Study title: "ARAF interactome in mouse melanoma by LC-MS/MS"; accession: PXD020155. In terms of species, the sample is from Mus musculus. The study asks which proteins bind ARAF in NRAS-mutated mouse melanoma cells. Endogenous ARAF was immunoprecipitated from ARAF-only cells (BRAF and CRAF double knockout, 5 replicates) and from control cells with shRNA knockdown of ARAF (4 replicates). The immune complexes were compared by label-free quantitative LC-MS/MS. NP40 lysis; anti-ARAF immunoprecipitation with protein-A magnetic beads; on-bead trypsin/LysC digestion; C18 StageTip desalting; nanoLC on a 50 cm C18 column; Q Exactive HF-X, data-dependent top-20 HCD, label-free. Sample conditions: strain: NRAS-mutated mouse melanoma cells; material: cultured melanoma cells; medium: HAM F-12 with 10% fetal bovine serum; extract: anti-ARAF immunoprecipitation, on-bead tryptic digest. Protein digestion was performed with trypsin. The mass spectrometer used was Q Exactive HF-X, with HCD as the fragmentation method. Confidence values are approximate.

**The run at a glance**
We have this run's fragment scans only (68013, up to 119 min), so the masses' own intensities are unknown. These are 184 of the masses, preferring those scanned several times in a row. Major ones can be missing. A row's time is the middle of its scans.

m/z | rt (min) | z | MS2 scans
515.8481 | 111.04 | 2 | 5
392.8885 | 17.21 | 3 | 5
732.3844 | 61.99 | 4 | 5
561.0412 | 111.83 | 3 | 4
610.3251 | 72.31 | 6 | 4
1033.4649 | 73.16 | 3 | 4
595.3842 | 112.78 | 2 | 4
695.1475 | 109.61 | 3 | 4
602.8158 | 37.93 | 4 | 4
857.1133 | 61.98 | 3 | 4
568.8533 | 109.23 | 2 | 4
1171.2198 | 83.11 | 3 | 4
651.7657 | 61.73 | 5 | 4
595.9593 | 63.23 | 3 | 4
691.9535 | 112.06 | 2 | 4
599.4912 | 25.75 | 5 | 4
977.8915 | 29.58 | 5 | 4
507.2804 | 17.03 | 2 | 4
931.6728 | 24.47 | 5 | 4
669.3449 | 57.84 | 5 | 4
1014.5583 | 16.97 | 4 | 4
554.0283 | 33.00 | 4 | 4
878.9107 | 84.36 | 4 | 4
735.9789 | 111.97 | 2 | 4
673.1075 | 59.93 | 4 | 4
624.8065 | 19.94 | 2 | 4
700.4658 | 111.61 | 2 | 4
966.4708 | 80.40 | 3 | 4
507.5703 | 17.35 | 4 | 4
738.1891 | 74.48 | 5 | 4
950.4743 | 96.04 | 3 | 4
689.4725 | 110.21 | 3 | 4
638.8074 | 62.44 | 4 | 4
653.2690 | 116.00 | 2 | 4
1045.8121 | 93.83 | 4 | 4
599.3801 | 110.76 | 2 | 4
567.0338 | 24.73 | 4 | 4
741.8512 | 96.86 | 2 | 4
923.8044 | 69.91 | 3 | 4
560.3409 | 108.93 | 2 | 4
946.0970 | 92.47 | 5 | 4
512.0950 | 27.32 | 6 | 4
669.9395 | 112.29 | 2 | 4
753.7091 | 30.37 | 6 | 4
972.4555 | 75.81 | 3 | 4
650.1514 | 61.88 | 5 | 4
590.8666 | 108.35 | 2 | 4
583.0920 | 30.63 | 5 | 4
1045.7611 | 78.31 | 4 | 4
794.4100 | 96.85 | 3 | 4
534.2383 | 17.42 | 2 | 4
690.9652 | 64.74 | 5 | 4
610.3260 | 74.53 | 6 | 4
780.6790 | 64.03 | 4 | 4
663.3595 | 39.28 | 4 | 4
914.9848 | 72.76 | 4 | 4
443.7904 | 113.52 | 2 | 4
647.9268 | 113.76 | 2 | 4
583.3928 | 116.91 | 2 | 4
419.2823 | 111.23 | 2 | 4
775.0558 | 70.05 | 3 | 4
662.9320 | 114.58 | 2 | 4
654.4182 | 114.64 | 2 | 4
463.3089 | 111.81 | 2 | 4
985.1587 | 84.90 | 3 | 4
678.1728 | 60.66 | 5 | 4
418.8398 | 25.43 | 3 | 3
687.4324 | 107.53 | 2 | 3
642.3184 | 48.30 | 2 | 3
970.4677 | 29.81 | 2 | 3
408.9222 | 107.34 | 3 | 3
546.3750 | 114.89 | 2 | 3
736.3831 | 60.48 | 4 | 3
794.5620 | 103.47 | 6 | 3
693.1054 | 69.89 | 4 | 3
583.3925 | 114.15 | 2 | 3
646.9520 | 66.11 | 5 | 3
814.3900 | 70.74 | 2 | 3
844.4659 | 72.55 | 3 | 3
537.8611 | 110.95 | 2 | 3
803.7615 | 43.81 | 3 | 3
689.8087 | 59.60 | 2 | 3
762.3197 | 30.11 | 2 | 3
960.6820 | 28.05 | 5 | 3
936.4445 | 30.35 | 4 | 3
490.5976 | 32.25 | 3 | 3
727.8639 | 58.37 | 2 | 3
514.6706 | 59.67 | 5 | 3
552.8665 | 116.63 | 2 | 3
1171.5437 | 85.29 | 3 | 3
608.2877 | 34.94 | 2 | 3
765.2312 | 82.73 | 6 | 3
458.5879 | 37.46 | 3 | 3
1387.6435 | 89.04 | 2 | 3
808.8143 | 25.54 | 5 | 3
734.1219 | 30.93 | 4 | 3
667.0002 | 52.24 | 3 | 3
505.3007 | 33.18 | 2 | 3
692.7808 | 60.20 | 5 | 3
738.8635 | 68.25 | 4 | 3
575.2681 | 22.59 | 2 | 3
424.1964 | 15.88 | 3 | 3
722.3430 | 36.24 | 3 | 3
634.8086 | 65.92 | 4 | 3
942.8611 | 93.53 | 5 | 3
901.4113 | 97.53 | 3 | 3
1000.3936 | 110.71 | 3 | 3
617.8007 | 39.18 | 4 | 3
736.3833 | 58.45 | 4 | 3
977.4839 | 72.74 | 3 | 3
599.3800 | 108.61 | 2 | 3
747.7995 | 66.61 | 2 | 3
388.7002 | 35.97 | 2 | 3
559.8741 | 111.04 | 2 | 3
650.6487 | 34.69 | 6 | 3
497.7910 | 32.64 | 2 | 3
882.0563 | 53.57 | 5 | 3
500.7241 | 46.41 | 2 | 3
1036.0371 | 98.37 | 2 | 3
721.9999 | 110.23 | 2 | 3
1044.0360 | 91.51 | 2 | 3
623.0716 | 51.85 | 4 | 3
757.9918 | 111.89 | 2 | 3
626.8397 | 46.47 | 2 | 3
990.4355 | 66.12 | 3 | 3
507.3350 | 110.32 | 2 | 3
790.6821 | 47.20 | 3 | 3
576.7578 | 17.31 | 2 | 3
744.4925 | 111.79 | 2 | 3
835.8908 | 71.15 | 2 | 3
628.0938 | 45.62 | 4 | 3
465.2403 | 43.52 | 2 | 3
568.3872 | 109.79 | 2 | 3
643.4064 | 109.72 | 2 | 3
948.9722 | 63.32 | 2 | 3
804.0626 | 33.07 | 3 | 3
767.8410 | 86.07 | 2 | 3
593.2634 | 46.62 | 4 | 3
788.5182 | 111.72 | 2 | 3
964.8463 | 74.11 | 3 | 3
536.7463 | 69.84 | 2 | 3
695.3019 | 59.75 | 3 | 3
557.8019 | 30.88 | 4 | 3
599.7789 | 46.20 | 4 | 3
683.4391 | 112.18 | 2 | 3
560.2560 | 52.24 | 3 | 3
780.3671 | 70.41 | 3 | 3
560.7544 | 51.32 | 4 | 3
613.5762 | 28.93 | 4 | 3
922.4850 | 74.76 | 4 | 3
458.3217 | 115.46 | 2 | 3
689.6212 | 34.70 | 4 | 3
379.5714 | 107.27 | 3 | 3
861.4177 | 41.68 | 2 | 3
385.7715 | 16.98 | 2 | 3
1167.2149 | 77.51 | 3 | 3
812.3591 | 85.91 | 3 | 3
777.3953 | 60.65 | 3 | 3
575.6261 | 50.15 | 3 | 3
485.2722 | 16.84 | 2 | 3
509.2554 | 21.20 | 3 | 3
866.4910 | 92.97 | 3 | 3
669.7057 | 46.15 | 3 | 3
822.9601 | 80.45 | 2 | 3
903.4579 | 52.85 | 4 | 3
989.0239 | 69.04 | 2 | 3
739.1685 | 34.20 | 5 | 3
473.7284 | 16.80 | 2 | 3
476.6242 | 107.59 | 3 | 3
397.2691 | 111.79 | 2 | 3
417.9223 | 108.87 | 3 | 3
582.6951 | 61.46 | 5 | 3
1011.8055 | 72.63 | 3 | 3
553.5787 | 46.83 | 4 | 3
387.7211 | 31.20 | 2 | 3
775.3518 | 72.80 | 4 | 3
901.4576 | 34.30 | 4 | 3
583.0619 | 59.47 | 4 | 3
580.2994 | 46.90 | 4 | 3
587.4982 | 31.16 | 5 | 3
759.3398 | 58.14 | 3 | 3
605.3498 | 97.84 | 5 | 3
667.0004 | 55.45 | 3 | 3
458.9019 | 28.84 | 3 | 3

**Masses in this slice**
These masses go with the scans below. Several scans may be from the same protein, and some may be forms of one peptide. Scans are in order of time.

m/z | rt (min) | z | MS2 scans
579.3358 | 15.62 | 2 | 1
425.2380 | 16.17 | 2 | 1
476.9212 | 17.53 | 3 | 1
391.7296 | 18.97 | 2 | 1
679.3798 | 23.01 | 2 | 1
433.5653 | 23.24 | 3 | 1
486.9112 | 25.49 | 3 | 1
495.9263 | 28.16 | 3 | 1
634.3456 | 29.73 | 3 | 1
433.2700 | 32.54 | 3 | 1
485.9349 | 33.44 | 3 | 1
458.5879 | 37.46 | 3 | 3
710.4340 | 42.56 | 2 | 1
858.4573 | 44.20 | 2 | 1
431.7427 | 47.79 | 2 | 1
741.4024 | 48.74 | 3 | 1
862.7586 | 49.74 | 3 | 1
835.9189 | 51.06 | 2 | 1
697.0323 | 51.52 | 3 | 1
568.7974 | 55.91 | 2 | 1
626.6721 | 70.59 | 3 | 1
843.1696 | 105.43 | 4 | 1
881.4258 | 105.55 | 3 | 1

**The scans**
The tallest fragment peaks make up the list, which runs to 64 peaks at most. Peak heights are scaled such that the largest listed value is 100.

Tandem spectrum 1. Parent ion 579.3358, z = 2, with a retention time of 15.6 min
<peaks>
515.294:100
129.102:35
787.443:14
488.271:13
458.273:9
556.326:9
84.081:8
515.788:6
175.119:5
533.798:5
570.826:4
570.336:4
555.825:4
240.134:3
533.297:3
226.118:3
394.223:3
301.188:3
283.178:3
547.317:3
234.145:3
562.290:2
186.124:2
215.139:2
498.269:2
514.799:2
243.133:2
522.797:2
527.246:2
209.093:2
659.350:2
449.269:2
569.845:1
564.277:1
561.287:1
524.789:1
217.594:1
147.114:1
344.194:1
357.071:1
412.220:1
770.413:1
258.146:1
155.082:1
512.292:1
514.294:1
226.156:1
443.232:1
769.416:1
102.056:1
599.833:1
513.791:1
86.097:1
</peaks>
Fragment matches:
147.11 → y1 +K
234.15 → y2 +S
562.29 → y5 +GRD
787.44 → y7 +PK
394.22 → y7^2
458.27 → y8^2 +K
522.80 → y9^2 +E
243.13 → b2 +LE
129.10 → y1-18
769.42 → y7-18
770.41 → y7-17
449.27 → y8-18^2
513.79 → y9-18^2
215.14 → a2
570.34 → parent-18^2
570.83 → parent-17^2
84.08 → Imm-K-17
86.10 → Imm-L/I
102.06 → Imm-E
514.29 → y9-18^2 isotope
Assignment: LEKPKGRDSK [99%]
From: Nucleolin (Ncl, P09405)

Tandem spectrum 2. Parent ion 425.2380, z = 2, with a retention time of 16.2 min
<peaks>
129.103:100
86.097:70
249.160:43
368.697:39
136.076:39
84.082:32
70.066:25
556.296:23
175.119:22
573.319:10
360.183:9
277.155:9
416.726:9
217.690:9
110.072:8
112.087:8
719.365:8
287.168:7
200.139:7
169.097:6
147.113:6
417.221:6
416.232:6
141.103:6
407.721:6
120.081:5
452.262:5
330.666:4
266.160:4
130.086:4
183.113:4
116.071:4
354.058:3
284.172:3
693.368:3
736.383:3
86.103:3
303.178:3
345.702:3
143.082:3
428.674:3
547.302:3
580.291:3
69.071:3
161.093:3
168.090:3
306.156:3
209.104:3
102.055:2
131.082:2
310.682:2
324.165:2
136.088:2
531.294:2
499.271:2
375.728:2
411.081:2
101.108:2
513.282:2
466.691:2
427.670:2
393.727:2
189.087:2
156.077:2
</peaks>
Fragment matches: -
Assignment: no peptide assigned

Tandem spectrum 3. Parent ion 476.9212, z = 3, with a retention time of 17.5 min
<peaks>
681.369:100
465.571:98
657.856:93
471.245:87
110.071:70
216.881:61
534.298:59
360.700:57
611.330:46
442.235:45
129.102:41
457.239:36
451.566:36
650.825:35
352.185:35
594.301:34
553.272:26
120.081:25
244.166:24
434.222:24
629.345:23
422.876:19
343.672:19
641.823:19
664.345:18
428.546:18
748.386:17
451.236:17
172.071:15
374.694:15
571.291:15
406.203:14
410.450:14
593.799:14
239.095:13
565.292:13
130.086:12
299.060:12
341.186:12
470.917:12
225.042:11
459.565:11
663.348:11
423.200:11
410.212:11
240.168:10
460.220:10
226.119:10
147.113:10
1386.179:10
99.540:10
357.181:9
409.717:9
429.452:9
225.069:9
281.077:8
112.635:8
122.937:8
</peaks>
Fragment matches:
147.11 → y1 +K
534.30 → y5
681.37 → y6 +F
341.19 → y6^2
409.72 → y7^2 +H
629.35 → y11^2
657.86 → y12^2 +G
172.07 → b2 +NG
611.33 → b6
748.39 → b7 +H
374.69 → b7^2
641.82 → b12^2
129.10 → y1-18
130.09 → y1-17
664.35 → y6-17
410.21 → b4-17
594.30 → b6-17
470.92 → parent-18^3
471.25 → parent-17^3
110.07 → Imm-H
120.08 → Imm-F
Assignment: NGVRPSHFSRGSK [99%]
From: Small ribosomal subunit protein eS19 (Rps19, Q9CZX8)

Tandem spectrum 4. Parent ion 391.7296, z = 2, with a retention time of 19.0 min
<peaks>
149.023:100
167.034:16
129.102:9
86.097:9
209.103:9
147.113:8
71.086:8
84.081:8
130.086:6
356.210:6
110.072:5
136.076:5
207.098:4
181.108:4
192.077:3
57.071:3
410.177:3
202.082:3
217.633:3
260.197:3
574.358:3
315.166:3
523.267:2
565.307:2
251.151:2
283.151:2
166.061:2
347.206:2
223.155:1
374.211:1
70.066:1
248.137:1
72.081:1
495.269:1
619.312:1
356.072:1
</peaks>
Fragment matches:
147.11 → y1 +K
260.20 → y2 +L
574.36 → y5 +SNI
356.21 → y6^2 +H
209.10 → b2 +AH
410.18 → b4 +SN
523.27 → b5 +I
129.10 → y1-18
130.09 → y1-17
347.21 → y6-18^2
181.11 → a2
495.27 → a5
315.17 → SNI internal
84.08 → Imm-K-17
86.10 → Imm-L/I
110.07 → Imm-H
Assignment: AHSNILK [98%]
From: MICOS complex subunit Mic60 (Immt, Q8CAQ8)

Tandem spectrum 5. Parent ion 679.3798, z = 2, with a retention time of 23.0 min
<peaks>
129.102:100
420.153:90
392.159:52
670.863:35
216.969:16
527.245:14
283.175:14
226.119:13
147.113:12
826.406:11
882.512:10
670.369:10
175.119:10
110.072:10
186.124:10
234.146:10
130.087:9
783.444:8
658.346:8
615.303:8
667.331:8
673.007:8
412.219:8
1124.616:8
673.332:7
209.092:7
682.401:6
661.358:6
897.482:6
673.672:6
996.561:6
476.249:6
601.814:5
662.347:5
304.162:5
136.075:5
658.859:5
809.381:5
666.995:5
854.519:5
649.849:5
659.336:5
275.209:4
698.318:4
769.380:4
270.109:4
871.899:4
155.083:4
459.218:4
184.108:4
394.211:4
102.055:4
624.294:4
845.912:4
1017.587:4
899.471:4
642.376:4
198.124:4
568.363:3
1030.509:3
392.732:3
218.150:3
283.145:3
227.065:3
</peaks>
Fragment matches:
147.11 → y1 +K
234.15 → y2 +S
476.25 → y4 +NQ
568.36 → b5
682.40 → b6 +N
783.44 → b7 +T
882.51 → b8 +V
996.56 → b9 +N
1124.62 → b10 +Q
129.10 → y1-18
130.09 → y1-17
459.22 → y4-17
658.35 → y6-18
659.34 → y6-17
854.52 → a8
670.37 → parent-18^2
670.86 → parent-17^2
Assignment: RVQALNTVNQSK [99%]
From: SH3 and PX domain-containing protein 2A (Sh3pxd2a, O89032)

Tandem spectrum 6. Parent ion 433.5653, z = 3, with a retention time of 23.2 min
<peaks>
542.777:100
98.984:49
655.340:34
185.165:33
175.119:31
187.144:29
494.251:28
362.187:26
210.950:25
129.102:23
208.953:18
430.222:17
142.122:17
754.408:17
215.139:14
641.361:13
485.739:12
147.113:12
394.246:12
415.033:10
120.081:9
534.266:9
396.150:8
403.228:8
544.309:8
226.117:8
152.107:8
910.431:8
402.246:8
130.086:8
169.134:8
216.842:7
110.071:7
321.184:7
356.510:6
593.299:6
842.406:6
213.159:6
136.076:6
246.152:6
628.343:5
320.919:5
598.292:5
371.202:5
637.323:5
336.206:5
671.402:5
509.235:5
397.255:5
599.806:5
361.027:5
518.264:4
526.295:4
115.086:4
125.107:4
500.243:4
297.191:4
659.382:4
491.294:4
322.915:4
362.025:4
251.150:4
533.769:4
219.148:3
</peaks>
Fragment matches:
175.12 → y1 +R
403.23 → y3 +LD
430.22 → y7^2
494.25 → y8^2 +Q
542.78 → y9^2 +P
362.19 → y9^3
593.30 → y10^2 +T
215.14 → b2 +LT
500.24 → y4-18
842.41 → y7-17
485.74 → y8-17^2
533.77 → y9-18^2
534.27 → y9-17^2
187.14 → a2
Assignment: LTPQGQRDLDR [99%]
From: Small ribosomal subunit protein eS19 (Rps19, Q9CZX8)

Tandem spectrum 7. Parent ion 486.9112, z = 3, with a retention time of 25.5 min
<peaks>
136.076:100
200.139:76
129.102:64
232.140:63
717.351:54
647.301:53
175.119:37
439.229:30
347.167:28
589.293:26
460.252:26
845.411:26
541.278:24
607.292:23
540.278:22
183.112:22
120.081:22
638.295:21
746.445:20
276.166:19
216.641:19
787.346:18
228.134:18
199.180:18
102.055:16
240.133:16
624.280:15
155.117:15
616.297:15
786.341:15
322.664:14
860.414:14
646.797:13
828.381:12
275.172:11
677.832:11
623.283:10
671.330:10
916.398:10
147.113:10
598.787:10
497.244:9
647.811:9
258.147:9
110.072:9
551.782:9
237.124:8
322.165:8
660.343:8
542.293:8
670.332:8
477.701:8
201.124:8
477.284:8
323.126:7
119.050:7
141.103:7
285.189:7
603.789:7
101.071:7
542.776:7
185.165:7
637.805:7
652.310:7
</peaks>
Fragment matches:
175.12 → y1 +R
232.14 → y2 +G
347.17 → y3 +D
460.25 → y4 +I
589.29 → y5 +E
717.35 → y7 +GA
845.41 → y8 +Q
551.78 → y10^2 +EK
616.30 → y11^2 +E
228.13 → b2 +NL
828.38 → y8-17
542.78 → y10-18^2
607.29 → y11-18^2
200.14 → a2
101.07 → Imm-Q
102.06 → Imm-E
Assignment: NLEEKQGAEIDGR [99%]
From: Nucleolin (Ncl, P09405)

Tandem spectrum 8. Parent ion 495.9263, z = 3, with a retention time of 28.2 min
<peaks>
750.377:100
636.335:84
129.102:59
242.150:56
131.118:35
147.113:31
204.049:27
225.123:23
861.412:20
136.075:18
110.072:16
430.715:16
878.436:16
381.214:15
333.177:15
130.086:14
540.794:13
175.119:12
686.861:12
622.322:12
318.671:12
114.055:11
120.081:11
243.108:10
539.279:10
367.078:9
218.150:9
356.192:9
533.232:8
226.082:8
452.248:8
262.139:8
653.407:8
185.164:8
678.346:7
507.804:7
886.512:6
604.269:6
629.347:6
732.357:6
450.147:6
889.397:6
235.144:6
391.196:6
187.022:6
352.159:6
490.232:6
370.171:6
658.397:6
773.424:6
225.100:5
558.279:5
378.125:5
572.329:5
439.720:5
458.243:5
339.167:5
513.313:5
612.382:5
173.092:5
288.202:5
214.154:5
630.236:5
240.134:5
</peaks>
Fragment matches:
147.11 → y1 +K
658.40 → y5
773.42 → y6 +D
886.51 → y7 +L
507.80 → y8^2 +K
572.33 → y9^2 +E
629.35 → y10^2 +N
686.86 → y11^2 +D
458.24 → y11^3
114.06 → b1 +[Acetyl]-A
129.10 → y1-18
130.09 → y1-17
678.35 → y11-17^2
Assignment: [Acetyl]-ADNEKLDNQRLK [90%]
From: Importin subunit alpha-3 (Kpna4, O35343)
Looks chimeric with: IQNPSAYAK (2+, m/z 496.26): y2 218.15, b2 242.15, b3 356.19, y3 381.21, y4 452.25, y5 539.28, y6 636.34, y7 750.38, y8 878.44

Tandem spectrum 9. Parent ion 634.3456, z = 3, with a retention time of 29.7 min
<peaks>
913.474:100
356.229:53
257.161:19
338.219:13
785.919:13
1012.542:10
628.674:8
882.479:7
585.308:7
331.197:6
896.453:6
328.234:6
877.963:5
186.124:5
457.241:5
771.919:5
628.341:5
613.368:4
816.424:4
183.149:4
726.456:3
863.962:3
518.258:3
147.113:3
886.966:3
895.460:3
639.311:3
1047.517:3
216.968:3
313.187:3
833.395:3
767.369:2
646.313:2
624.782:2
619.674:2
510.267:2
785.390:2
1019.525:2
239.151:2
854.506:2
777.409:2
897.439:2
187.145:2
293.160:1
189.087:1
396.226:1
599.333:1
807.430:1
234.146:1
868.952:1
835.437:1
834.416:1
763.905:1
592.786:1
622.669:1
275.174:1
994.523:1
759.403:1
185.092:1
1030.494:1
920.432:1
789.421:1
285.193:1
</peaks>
Fragment matches:
147.11 → y1 +K
234.15 → y2 +S
331.20 → y3 +P
789.42 → y7
1047.52 → y10 +GSN
186.12 → b3^2 +TIR
613.37 → b5 +LE
726.46 → b6 +L
854.51 → b7 +Q
785.92 → b14^2
877.96 → b16^2 +PS
313.19 → y3-18
1030.49 → y10-17
835.44 → y15-17^2
777.41 → b14-17^2
868.95 → b16-18^2
187.15 → a2
628.34 → parent-18^3
628.67 → parent-17^3
Assignment: TIRLELQGSNSRSQPSK [99%]
From: Nucleolin (Ncl, P09405)

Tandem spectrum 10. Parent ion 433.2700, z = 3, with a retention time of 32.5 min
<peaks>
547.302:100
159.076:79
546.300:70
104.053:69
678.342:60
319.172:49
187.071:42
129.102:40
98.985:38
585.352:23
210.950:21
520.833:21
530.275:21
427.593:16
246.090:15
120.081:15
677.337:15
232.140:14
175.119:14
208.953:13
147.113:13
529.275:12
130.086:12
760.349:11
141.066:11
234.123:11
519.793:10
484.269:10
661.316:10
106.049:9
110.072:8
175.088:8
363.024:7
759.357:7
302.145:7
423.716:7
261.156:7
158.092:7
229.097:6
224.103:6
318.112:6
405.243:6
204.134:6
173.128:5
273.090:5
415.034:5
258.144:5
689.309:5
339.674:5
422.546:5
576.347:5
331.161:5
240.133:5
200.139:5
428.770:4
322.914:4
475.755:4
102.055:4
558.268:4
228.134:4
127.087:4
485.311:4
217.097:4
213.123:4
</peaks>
Fragment matches:
147.11 → y1 +K
204.13 → y2 +G
261.16 → y3 +G
428.77 → y8^2
485.31 → y9^2 +I
520.83 → y10^2 +A
585.35 → y11^2 +E
258.14 → b2 +KE
576.35 → b11^2
129.10 → y1-18
130.09 → y1-17
240.13 → b2-18
213.12 → b4-17^2
427.59 → parent-17^3
102.06 → Imm-E
Assignment: KEAIIRINVGGK [90%]
From: Actin-related protein 6 (Actr6, A0A0R4J009)

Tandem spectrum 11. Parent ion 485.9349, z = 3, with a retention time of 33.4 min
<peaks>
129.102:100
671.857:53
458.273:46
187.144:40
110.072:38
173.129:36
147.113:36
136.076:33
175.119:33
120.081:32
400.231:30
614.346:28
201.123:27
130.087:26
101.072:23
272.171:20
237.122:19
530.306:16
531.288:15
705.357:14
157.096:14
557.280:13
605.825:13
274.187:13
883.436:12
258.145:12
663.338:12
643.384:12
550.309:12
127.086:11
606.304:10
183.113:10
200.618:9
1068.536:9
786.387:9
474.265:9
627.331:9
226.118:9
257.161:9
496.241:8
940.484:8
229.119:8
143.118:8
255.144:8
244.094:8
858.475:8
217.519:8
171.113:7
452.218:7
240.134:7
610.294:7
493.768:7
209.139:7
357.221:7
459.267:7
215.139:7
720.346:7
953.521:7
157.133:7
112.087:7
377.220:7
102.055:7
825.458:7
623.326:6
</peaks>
Fragment matches:
147.11 → y1 +K
474.27 → y4 +AQQ
493.77 → y8^2
550.31 → y9^2 +L
614.35 → y10^2 +Q
671.86 → y11^2 +D
229.12 → b2 +ID
129.10 → y1-18
130.09 → y1-17
257.16 → y2-18
258.15 → y2-17
605.83 → y10-17^2
663.34 → y11-17^2
201.12 → a2
101.07 → Imm-Q
102.06 → Imm-E
112.09 → Imm-R-17
Assignment: IDQLNRELAQQK [99%]
From: MICOS complex subunit Mic60 (Immt, Q8CAQ8)

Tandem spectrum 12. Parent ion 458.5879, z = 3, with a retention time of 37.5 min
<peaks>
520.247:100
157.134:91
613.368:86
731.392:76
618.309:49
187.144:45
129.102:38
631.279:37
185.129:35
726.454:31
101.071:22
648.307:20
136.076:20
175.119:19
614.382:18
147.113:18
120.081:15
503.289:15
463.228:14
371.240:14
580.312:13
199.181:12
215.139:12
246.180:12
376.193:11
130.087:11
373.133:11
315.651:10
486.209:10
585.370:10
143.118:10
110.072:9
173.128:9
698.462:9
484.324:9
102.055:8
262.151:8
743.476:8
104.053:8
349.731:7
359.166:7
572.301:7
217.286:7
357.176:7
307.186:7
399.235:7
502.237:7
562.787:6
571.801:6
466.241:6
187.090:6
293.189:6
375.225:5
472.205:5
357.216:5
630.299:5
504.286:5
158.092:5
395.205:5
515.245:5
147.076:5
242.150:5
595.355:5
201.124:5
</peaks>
Relative to scan 9, the neutral mass is about 527.27 Da lighter. Recurring here: scan 9's b5 and b6. Moved by the same mass: that scan's y7 to 262.15 (y2 here), y10 to 520.25 (y5 here).
Fragment matches:
175.12 → y1 +R
262.15 → y2 +S
376.19 → y3 +N
463.23 → y4 +S
520.25 → y5 +G
648.31 → y6 +Q
580.31 → y10^2
215.14 → b2 +TI
371.24 → b3 +R
484.32 → b4 +L
613.37 → b5 +E
307.19 → b5^2
726.45 → b6 +L
158.09 → y1-17
359.17 → y3-17
502.24 → y5-18
630.30 → y6-18
631.28 → y6-17
315.65 → y6-18^2
571.80 → y10-17^2
595.36 → b5-18
187.14 → a2
585.37 → a5
242.15 → LQ internal
399.24 → RLE internal
101.07 → Imm-Q
102.06 → Imm-E
572.30 → y10-17^2 isotope
Assignment: TIRLELQGSNSR [99%]
From: Nucleolin (Ncl, P09405)

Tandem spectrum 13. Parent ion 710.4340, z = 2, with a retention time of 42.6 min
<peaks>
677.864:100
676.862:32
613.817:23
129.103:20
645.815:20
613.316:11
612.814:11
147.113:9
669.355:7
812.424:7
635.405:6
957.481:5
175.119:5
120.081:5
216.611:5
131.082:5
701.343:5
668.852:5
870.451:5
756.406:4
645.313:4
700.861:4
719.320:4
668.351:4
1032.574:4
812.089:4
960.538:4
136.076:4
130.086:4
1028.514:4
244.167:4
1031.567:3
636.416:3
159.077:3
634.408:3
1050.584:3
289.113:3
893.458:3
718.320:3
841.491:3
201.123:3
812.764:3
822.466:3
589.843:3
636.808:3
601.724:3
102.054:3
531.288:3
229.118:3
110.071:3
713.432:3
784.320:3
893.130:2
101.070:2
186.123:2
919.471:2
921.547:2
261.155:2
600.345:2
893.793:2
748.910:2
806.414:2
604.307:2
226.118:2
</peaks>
Fragment matches:
147.11 → y1 +K
822.47 → y8
921.55 → y9 +V
1050.58 → y10 +E
589.84 → y11^2 +K
129.10 → y1-18
130.09 → y1-17
1032.57 → y10-18
102.05 → Imm-E
120.08 → Imm-F
Assignment: KLKEVFSIAGTVK [90%]
From: Myelin expression factor 2 (Myef2, Q8C854)

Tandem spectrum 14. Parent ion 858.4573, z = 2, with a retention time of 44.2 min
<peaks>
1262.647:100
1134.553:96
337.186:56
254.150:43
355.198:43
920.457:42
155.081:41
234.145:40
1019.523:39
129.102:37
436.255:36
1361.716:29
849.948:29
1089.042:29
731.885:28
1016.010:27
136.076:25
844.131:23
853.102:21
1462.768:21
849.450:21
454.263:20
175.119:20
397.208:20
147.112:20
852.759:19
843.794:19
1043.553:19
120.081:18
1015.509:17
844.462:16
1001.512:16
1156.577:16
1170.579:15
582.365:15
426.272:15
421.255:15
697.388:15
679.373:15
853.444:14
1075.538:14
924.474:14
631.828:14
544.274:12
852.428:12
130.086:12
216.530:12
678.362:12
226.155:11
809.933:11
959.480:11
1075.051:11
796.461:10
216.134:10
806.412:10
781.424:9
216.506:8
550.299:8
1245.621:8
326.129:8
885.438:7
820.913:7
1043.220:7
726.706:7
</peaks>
Fragment matches:
175.12 → y1 +R
421.26 → y3 +FV
550.30 → y4 +E
678.36 → y5 +Q
806.41 → y6 +Q
920.46 → y7 +N
1019.52 → y8 +V
1134.55 → y9 +D
1262.65 → y10 +K
631.83 → y10^2
1361.72 → y11 +V
1462.77 → y12 +T
731.89 → y12^2
781.42 → y13^2 +V
809.93 → y14^2 +G
155.08 → b2 +PG
254.15 → b3 +V
355.20 → b4 +T
454.26 → b5 +V
582.37 → b6 +K
697.39 → b7 +D
796.46 → b8 +V
1001.51 → y8-18
1245.62 → y10-17
337.19 → b4-18
436.26 → b5-18
679.37 → b7-18
226.16 → a3
426.27 → a5
849.45 → parent-18^2
849.95 → parent-17^2
120.08 → Imm-F
Assignment: PGVTVKDVNQQEFVR [99%]
From: Small ribosomal subunit protein eS19 (Rps19, Q9CZX8)

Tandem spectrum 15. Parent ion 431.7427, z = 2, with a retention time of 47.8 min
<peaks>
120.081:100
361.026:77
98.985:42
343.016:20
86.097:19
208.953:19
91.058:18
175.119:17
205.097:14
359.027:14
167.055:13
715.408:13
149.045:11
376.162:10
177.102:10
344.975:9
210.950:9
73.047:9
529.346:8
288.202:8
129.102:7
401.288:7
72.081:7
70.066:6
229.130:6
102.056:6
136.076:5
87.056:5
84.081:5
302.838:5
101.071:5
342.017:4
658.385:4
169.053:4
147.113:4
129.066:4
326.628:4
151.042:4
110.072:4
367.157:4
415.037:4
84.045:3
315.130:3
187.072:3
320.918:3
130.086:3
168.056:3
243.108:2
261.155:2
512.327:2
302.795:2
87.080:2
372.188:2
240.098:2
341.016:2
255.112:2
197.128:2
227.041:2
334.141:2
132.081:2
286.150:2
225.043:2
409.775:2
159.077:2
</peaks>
Fragment matches:
175.12 → y1 +R
288.20 → y2 +L
401.29 → y3 +I
529.35 → y4 +Q
658.39 → y5 +E
715.41 → y6 +G
205.10 → b2 +FG
334.14 → b3 +E
512.33 → y4-17
177.10 → a2
315.13 → GEQ internal
84.05 → Imm-E-18
86.10 → Imm-L/I
101.07 → Imm-Q
102.06 → Imm-E
120.08 → Imm-F
Assignment: FGEQILR [99%]
From: Actin-related protein 6 (Actr6, A0A0R4J009)

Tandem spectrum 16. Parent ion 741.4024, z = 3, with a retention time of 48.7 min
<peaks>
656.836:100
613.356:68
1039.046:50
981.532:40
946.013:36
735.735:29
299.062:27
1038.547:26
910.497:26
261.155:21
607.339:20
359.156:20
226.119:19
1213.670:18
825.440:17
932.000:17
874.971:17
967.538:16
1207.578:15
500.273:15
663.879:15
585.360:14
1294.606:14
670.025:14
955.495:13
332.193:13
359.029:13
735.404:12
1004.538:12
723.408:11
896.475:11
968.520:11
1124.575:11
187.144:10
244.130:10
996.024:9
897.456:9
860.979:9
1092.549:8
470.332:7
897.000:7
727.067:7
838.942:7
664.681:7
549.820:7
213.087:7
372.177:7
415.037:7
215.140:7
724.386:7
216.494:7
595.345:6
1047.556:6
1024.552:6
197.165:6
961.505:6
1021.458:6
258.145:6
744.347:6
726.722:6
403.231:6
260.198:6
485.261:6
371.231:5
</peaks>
Relative to scan 6, the neutral mass is about 923.51 Da heavier. Recurring here: scan 6's b2. Moved by the same mass, divided by the ion's charge: scan 6's y9^2 to 1004.54 (y19^2 here), y9^3 to 670.03 (y19^3 here).
Fragment matches:
261.16 → y2 +NK
332.19 → y3 +A
403.23 → y4 +A
549.82 → y11^2
1213.67 → y12 +D
607.34 → y12^2
663.88 → y13^2 +L
1004.54 → y19^2
670.03 → y19^3
215.14 → b2 +LT
1124.58 → b10
825.44 → b15^2
874.97 → b16^2 +V
910.50 → b17^2 +A
946.01 → b18^2 +A
981.53 → b19^2 +A
1038.55 → b20^2 +N
244.13 → y2-17
996.02 → y19-17^2
724.39 → b13-17^2
187.14 → a2
735.40 → parent-18^3
735.74 → parent-17^3
1039.05 → b20^2 isotope
Assignment: LTPQGQRDLDRIAGQVAAANK [99%]
From: Small ribosomal subunit protein eS19 (Rps19, Q9CZX8)

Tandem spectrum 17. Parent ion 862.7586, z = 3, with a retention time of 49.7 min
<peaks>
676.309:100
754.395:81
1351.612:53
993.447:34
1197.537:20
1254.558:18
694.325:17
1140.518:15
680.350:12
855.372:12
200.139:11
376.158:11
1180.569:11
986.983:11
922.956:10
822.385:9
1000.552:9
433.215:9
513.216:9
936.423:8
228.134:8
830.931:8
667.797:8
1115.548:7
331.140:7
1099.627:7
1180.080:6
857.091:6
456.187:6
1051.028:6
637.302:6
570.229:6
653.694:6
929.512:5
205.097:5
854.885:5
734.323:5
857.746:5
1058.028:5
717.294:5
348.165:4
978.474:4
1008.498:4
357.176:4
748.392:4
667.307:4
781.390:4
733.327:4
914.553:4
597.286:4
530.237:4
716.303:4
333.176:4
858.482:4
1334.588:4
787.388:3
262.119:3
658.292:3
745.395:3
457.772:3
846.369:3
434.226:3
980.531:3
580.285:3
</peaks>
Relative to scan 7, the neutral mass is about 1127.54 Da heavier. The peaks in common include that scan's b2. Shifted by that mass, divided by the ion's charge: scan 7's y10^2 to 1115.55 (y20^2 here), y11^2 to 1180.08 (y21^2 here).
Fragment matches:
333.18 → y3 +GEK
434.23 → y4 +T
597.29 → y5 +Y
680.35 → y12^2
922.96 → y17^2
986.98 → y18^2 +Q
1051.03 → y19^2 +K
1115.55 → y20^2 +E
1180.08 → y21^2 +E
228.13 → b2 +NL
357.18 → b3 +E
978.47 → y18-17^2
781.39 → b7-18
200.14 → a2
857.09 → parent-17^3
Assignment: NLEEKQGAEIDGRSVSLYYTGEK [90%]
From: Nucleolin (Ncl, P09405)
Looks chimeric with: YSDM[Oxidation]IVAAIQAEKNR (2+, m/z 862.94): y6 745.40, y7 858.48, y8 929.51, y9 1000.55, y10 1099.63

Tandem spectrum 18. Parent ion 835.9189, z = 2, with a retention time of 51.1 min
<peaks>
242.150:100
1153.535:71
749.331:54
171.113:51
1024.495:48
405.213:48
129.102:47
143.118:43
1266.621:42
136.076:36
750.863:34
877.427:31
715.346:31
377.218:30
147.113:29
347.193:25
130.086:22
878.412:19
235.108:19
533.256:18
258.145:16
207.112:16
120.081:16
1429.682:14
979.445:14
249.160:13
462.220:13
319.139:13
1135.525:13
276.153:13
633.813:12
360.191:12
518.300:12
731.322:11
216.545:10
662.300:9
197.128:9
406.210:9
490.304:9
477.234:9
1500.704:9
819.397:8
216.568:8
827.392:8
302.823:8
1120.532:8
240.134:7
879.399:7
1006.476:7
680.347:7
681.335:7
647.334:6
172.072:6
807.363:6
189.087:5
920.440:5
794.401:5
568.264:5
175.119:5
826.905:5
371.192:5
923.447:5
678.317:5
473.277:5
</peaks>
Fragment matches:
147.11 → y1 +K
276.15 → y2 +E
347.19 → y3 +A
462.22 → y4 +D
533.26 → y5 +A
662.30 → y6 +E
749.33 → y7 +S
877.43 → y8 +K
1024.50 → y9 +F
1153.54 → y10 +E
1266.62 → y11 +I
633.81 → y11^2
1429.68 → y12 +Y
715.35 → y12^2
750.86 → y13^2 +A
171.11 → b2 +GI
242.15 → b3 +A
405.21 → b4 +Y
518.30 → b5 +I
647.33 → b6 +E
794.40 → b7 +F
129.10 → y1-18
130.09 → y1-17
258.15 → y2-18
731.32 → y7-18
1006.48 → y9-18
1135.53 → y10-18
568.26 → y10-18^2
143.12 → a2
377.22 → a4
490.30 → a5
826.91 → parent-18^2
207.11 → AY-28 internal
235.11 → AY internal
477.23 → AYIE internal
120.08 → Imm-F
136.08 → Imm-Y
Assignment: GIAYIEFKSEADAEK [99%]
From: Nucleolin (Ncl, P09405)

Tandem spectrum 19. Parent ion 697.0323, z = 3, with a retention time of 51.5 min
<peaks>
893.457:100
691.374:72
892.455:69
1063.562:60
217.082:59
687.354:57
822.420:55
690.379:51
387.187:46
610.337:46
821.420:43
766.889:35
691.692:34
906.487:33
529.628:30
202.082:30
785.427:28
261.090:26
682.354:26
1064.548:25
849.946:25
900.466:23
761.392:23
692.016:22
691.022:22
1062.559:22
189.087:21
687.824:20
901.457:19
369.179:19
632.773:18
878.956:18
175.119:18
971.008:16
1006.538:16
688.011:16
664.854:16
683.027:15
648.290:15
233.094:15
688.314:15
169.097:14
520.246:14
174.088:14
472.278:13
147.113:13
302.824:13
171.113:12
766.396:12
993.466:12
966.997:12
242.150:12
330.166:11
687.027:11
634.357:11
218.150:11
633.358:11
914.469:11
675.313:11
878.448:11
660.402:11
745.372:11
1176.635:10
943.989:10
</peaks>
Against scan 12, this peptide measures about 715.33 Da heavier. Recurring here: scan 12's y1 and y5. Moved by the same mass, divided by the ion's charge: scan 12's b5^2 to 664.85 (b11^2 here).
Fragment matches:
175.12 → y1 +R
520.25 → y5
761.39 → y7 +LQ
610.34 → y16^3
261.09 → b2 +ME
664.85 → b11^2
785.43 → b13^2 +LQ
914.47 → b16^2 +GSN
849.95 → y15-17^2
906.49 → y16-17^2
971.01 → y17-17^2
233.09 → a2
691.02 → parent-18^3
Assignment: MEIEGRTIRLELQGSNSR [90%]
From: Nucleolin (Ncl, P09405)

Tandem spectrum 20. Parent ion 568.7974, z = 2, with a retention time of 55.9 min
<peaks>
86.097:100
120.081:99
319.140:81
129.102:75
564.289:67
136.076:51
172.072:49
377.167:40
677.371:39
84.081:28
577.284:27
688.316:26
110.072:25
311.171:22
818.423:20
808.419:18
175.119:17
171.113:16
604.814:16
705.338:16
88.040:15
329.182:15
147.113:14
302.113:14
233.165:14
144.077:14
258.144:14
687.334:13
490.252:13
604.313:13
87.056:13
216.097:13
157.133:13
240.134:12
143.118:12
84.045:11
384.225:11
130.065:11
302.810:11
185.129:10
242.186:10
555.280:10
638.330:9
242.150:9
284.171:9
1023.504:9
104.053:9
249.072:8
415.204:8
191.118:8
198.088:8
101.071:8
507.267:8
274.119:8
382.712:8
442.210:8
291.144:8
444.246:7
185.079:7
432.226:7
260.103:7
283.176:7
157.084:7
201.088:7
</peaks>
Fragment matches:
175.12 → y1 +R
507.27 → y5
564.29 → y6 +G
677.37 → y7 +I
808.42 → y8 +M
1023.50 → y11 +GSA
171.11 → b2 +LG
258.14 → b3 +S
329.18 → b4 +A
240.13 → b3-18
311.17 → b4-18
442.21 → b5-18
143.12 → a2
198.09 → GSA-18 internal
216.10 → GSA internal
86.10 → Imm-L/I
104.05 → Imm-M
120.08 → Imm-F
Assignment: LGSAMIGGFAGR [99%]
From: Myelin expression factor 2 (Myef2, Q8C854)

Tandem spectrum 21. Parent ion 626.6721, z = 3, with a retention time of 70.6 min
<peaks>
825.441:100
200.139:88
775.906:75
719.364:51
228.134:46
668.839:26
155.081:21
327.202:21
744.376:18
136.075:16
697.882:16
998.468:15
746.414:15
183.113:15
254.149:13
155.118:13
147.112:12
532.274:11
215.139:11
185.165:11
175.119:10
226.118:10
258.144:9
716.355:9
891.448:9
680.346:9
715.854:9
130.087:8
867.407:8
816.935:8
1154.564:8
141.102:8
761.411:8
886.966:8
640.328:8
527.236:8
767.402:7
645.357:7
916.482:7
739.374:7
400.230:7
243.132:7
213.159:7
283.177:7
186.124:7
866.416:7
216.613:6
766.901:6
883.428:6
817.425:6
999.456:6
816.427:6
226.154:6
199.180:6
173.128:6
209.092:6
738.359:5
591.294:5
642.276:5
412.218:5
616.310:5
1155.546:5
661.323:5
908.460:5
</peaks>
Fragment matches:
175.12 → y1 +R
761.41 → y6
640.33 → y11^2
668.84 → y12^2 +G
719.36 → y13^2 +T
775.91 → y14^2 +L
825.44 → y15^2 +V
228.13 → b2 +NI
327.20 → b3 +V
744.38 → y6-17
891.45 → y7-17
766.90 → y14-18^2
816.43 → y15-18^2
200.14 → a2
155.08 → PG internal
185.17 → IV-28 internal
213.16 → IV internal
215.14 → LT internal
767.40 → y14-18^2 isotope
816.94 → y15-18^2 isotope
Assignment: NIVLTGGNSLFPGFRER picked at isotope +1 [99%]
From: Actin-related protein 6 (Actr6, A0A0R4J009)

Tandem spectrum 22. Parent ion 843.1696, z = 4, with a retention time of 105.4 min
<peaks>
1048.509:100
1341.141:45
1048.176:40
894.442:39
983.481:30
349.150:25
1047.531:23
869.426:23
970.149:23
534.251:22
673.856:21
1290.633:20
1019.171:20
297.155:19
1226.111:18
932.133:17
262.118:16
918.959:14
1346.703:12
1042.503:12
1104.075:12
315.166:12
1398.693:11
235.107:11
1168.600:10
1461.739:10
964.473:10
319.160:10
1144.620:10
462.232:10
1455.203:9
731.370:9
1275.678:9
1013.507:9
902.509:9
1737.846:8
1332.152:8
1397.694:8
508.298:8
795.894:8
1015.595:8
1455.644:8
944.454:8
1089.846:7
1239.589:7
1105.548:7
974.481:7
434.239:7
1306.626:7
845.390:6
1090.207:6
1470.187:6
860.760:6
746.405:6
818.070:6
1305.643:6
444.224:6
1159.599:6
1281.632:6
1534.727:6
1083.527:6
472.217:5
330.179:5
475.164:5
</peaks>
Fragment matches:
319.16 → y3 +DGK
534.25 → y5 +SQ
746.41 → y7 +LV
902.51 → y8 +R
1015.60 → y9 +I
508.30 → y9^2
1144.62 → y10 +E
1275.68 → y11 +M
1346.70 → y12 +A
673.86 → y12^2
1461.74 → y13 +D
731.37 → y13^2
795.89 → y14^2 +E
1737.85 → y15 +F
869.43 → y15^2
918.96 → y16^2 +V
983.48 → y17^2 +E
1047.53 → y18^2 +K
1104.08 → y19^2 +L
1168.60 → y20^2 +E
1226.11 → y21^2 +D
1290.63 → y22^2 +E
860.76 → y22^3
1341.14 → y23^2 +T
894.44 → y23^3
1397.69 → y24^2 +I
932.13 → y24^3
970.15 → y25^3 +N
1019.17 → y26^3 +F
1048.18 → y27^3 +S
315.17 → b3 +NLS
462.23 → b4 +F
974.48 → y17-18^2
1159.60 → y20-18^2
1281.63 → y22-18^2
1332.15 → y23-18^2
297.16 → b3-18
444.22 → b4-18
434.24 → a4
235.11 → SF internal
262.12 → FN internal
349.15 → SFN internal
475.16 → TEDE internal
1048.51 → y27^3 isotope
Assignment: NLSFNITEDELKEVFEDAMEIRLVSQDGK [99%]
From: Nucleolin (Ncl, P09405)

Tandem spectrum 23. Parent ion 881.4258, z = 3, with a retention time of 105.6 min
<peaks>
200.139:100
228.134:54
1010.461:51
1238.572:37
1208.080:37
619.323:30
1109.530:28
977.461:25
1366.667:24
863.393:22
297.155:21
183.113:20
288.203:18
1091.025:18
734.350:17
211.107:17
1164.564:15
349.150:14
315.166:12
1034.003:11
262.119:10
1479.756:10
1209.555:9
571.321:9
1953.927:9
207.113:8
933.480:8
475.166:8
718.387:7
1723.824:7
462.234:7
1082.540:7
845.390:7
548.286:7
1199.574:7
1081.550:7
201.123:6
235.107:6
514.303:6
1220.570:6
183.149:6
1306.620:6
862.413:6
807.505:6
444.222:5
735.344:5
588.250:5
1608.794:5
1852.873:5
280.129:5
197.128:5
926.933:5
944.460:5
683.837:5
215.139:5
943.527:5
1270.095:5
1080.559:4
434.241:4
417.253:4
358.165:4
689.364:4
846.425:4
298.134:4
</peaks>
Relative to scan 22, this peptide measures about 727.39 Da lighter. The peaks in common include scan 22's b3 and b4. Moved by the same mass: that scan's y9 to 288.20 (y2 here), y11 to 548.29 (y4 here), y12 to 619.32 (y5 here), y13 to 734.35 (y6 here), y15 to 1010.46 (y8 here).
Fragment matches:
288.20 → y2 +IR
548.29 → y4 +ME
619.32 → y5 +A
734.35 → y6 +D
863.39 → y7 +E
1010.46 → y8 +F
1109.53 → y9 +V
1238.57 → y10 +E
1366.67 → y11 +K
683.84 → y11^2
1479.76 → y12 +L
1608.79 → y13 +E
1723.82 → y14 +D
862.41 → y14^2
1852.87 → y15 +E
926.93 → y15^2
1953.93 → y16 +T
977.46 → y16^2
1034.00 → y17^2 +I
1091.03 → y18^2 +N
1164.56 → y19^2 +F
1208.08 → y20^2 +S
228.13 → b2 +NL
315.17 → b3 +S
462.23 → b4 +F
689.36 → b6 +NI
845.39 → y7-18
1220.57 → y10-18
211.11 → b2-17
297.16 → b3-18
444.22 → b4-18
200.14 → a2
434.24 → a4
183.11 → LS-18 internal
197.13 → IT-18 internal
201.12 → LS internal
207.11 → SF-28 internal
215.14 → IT internal
235.11 → SF internal
262.12 → FN internal
349.15 → SFN internal
475.17 → TEDE internal
Assignment: NLSFNITEDELKEVFEDAMEIR [99%]
From: Nucleolin (Ncl, P09405)

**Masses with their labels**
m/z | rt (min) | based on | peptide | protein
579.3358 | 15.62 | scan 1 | LEKPKGRDSK | Ncl
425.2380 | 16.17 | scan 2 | unknown | -
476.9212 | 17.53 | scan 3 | NGVRPSHFSRGSK | Rps19
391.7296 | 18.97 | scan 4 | AHSNILK | Immt
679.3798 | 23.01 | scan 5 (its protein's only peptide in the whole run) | RVQALNTVNQSK | Sh3pxd2a (rests on one peptide)
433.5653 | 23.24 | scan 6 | LTPQGQRDLDR | Rps19
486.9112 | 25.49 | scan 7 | NLEEKQGAEIDGR | Ncl
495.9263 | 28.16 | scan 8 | [Acetyl]-ADNEKLDNQRLK | Kpna4
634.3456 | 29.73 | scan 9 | TIRLELQGSNSRSQPSK | Ncl
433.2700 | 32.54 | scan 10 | KEAIIRINVGGK | Actr6
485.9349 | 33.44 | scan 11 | IDQLNRELAQQK | Immt
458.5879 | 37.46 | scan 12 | TIRLELQGSNSR | Ncl
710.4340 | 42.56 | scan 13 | KLKEVFSIAGTVK | Myef2
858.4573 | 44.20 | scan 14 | PGVTVKDVNQQEFVR | Rps19
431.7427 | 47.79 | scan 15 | FGEQILR | Actr6
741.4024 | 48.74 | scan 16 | LTPQGQRDLDRIAGQVAAANK | Rps19
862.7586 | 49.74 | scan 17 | NLEEKQGAEIDGRSVSLYYTGEK | Ncl
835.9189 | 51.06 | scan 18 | GIAYIEFKSEADAEK | Ncl
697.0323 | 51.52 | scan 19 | MEIEGRTIRLELQGSNSR | Ncl
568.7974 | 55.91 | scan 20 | LGSAMIGGFAGR | Myef2
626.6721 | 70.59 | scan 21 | NIVLTGGNSLFPGFRER picked at isotope +1 | Actr6
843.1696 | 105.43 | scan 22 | NLSFNITEDELKEVFEDAMEIRLVSQDGK | Ncl
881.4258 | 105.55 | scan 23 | NLSFNITEDELKEVFEDAMEIR | Ncl

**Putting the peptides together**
- Scans 1, 7, 9, 12, 17, 18, 19, 22 and 23: 9 peptides of Nucleolin (Ncl, P09405). These scans cover residues 380-389, 401-429, 432-469 and 547-569 of its 707 residues.
- Scans 3, 6, 14 and 16: 4 peptides of Small ribosomal subunit protein eS19 (Rps19, Q9CZX8). These scans cover residues 2-16, 85-97 and 123-143 of its 145 residues.
- Scans 4 and 11: 2 peptides of MICOS complex subunit Mic60 (Immt, Q8CAQ8). These scans cover residues 250-256 and 411-422 of its 757 residues.
- Scans 10, 15 and 21: 3 peptides of Actin-related protein 6 (Actr6, A0A0R4J009). These scans cover residues 167-178, 263-269 and 316-332 of its 396 residues.
- Scans 13 and 20: 2 peptides of Myelin expression factor 2 (Myef2, Q8C854). These scans cover residues 239-251 and 426-437 of its 591 residues.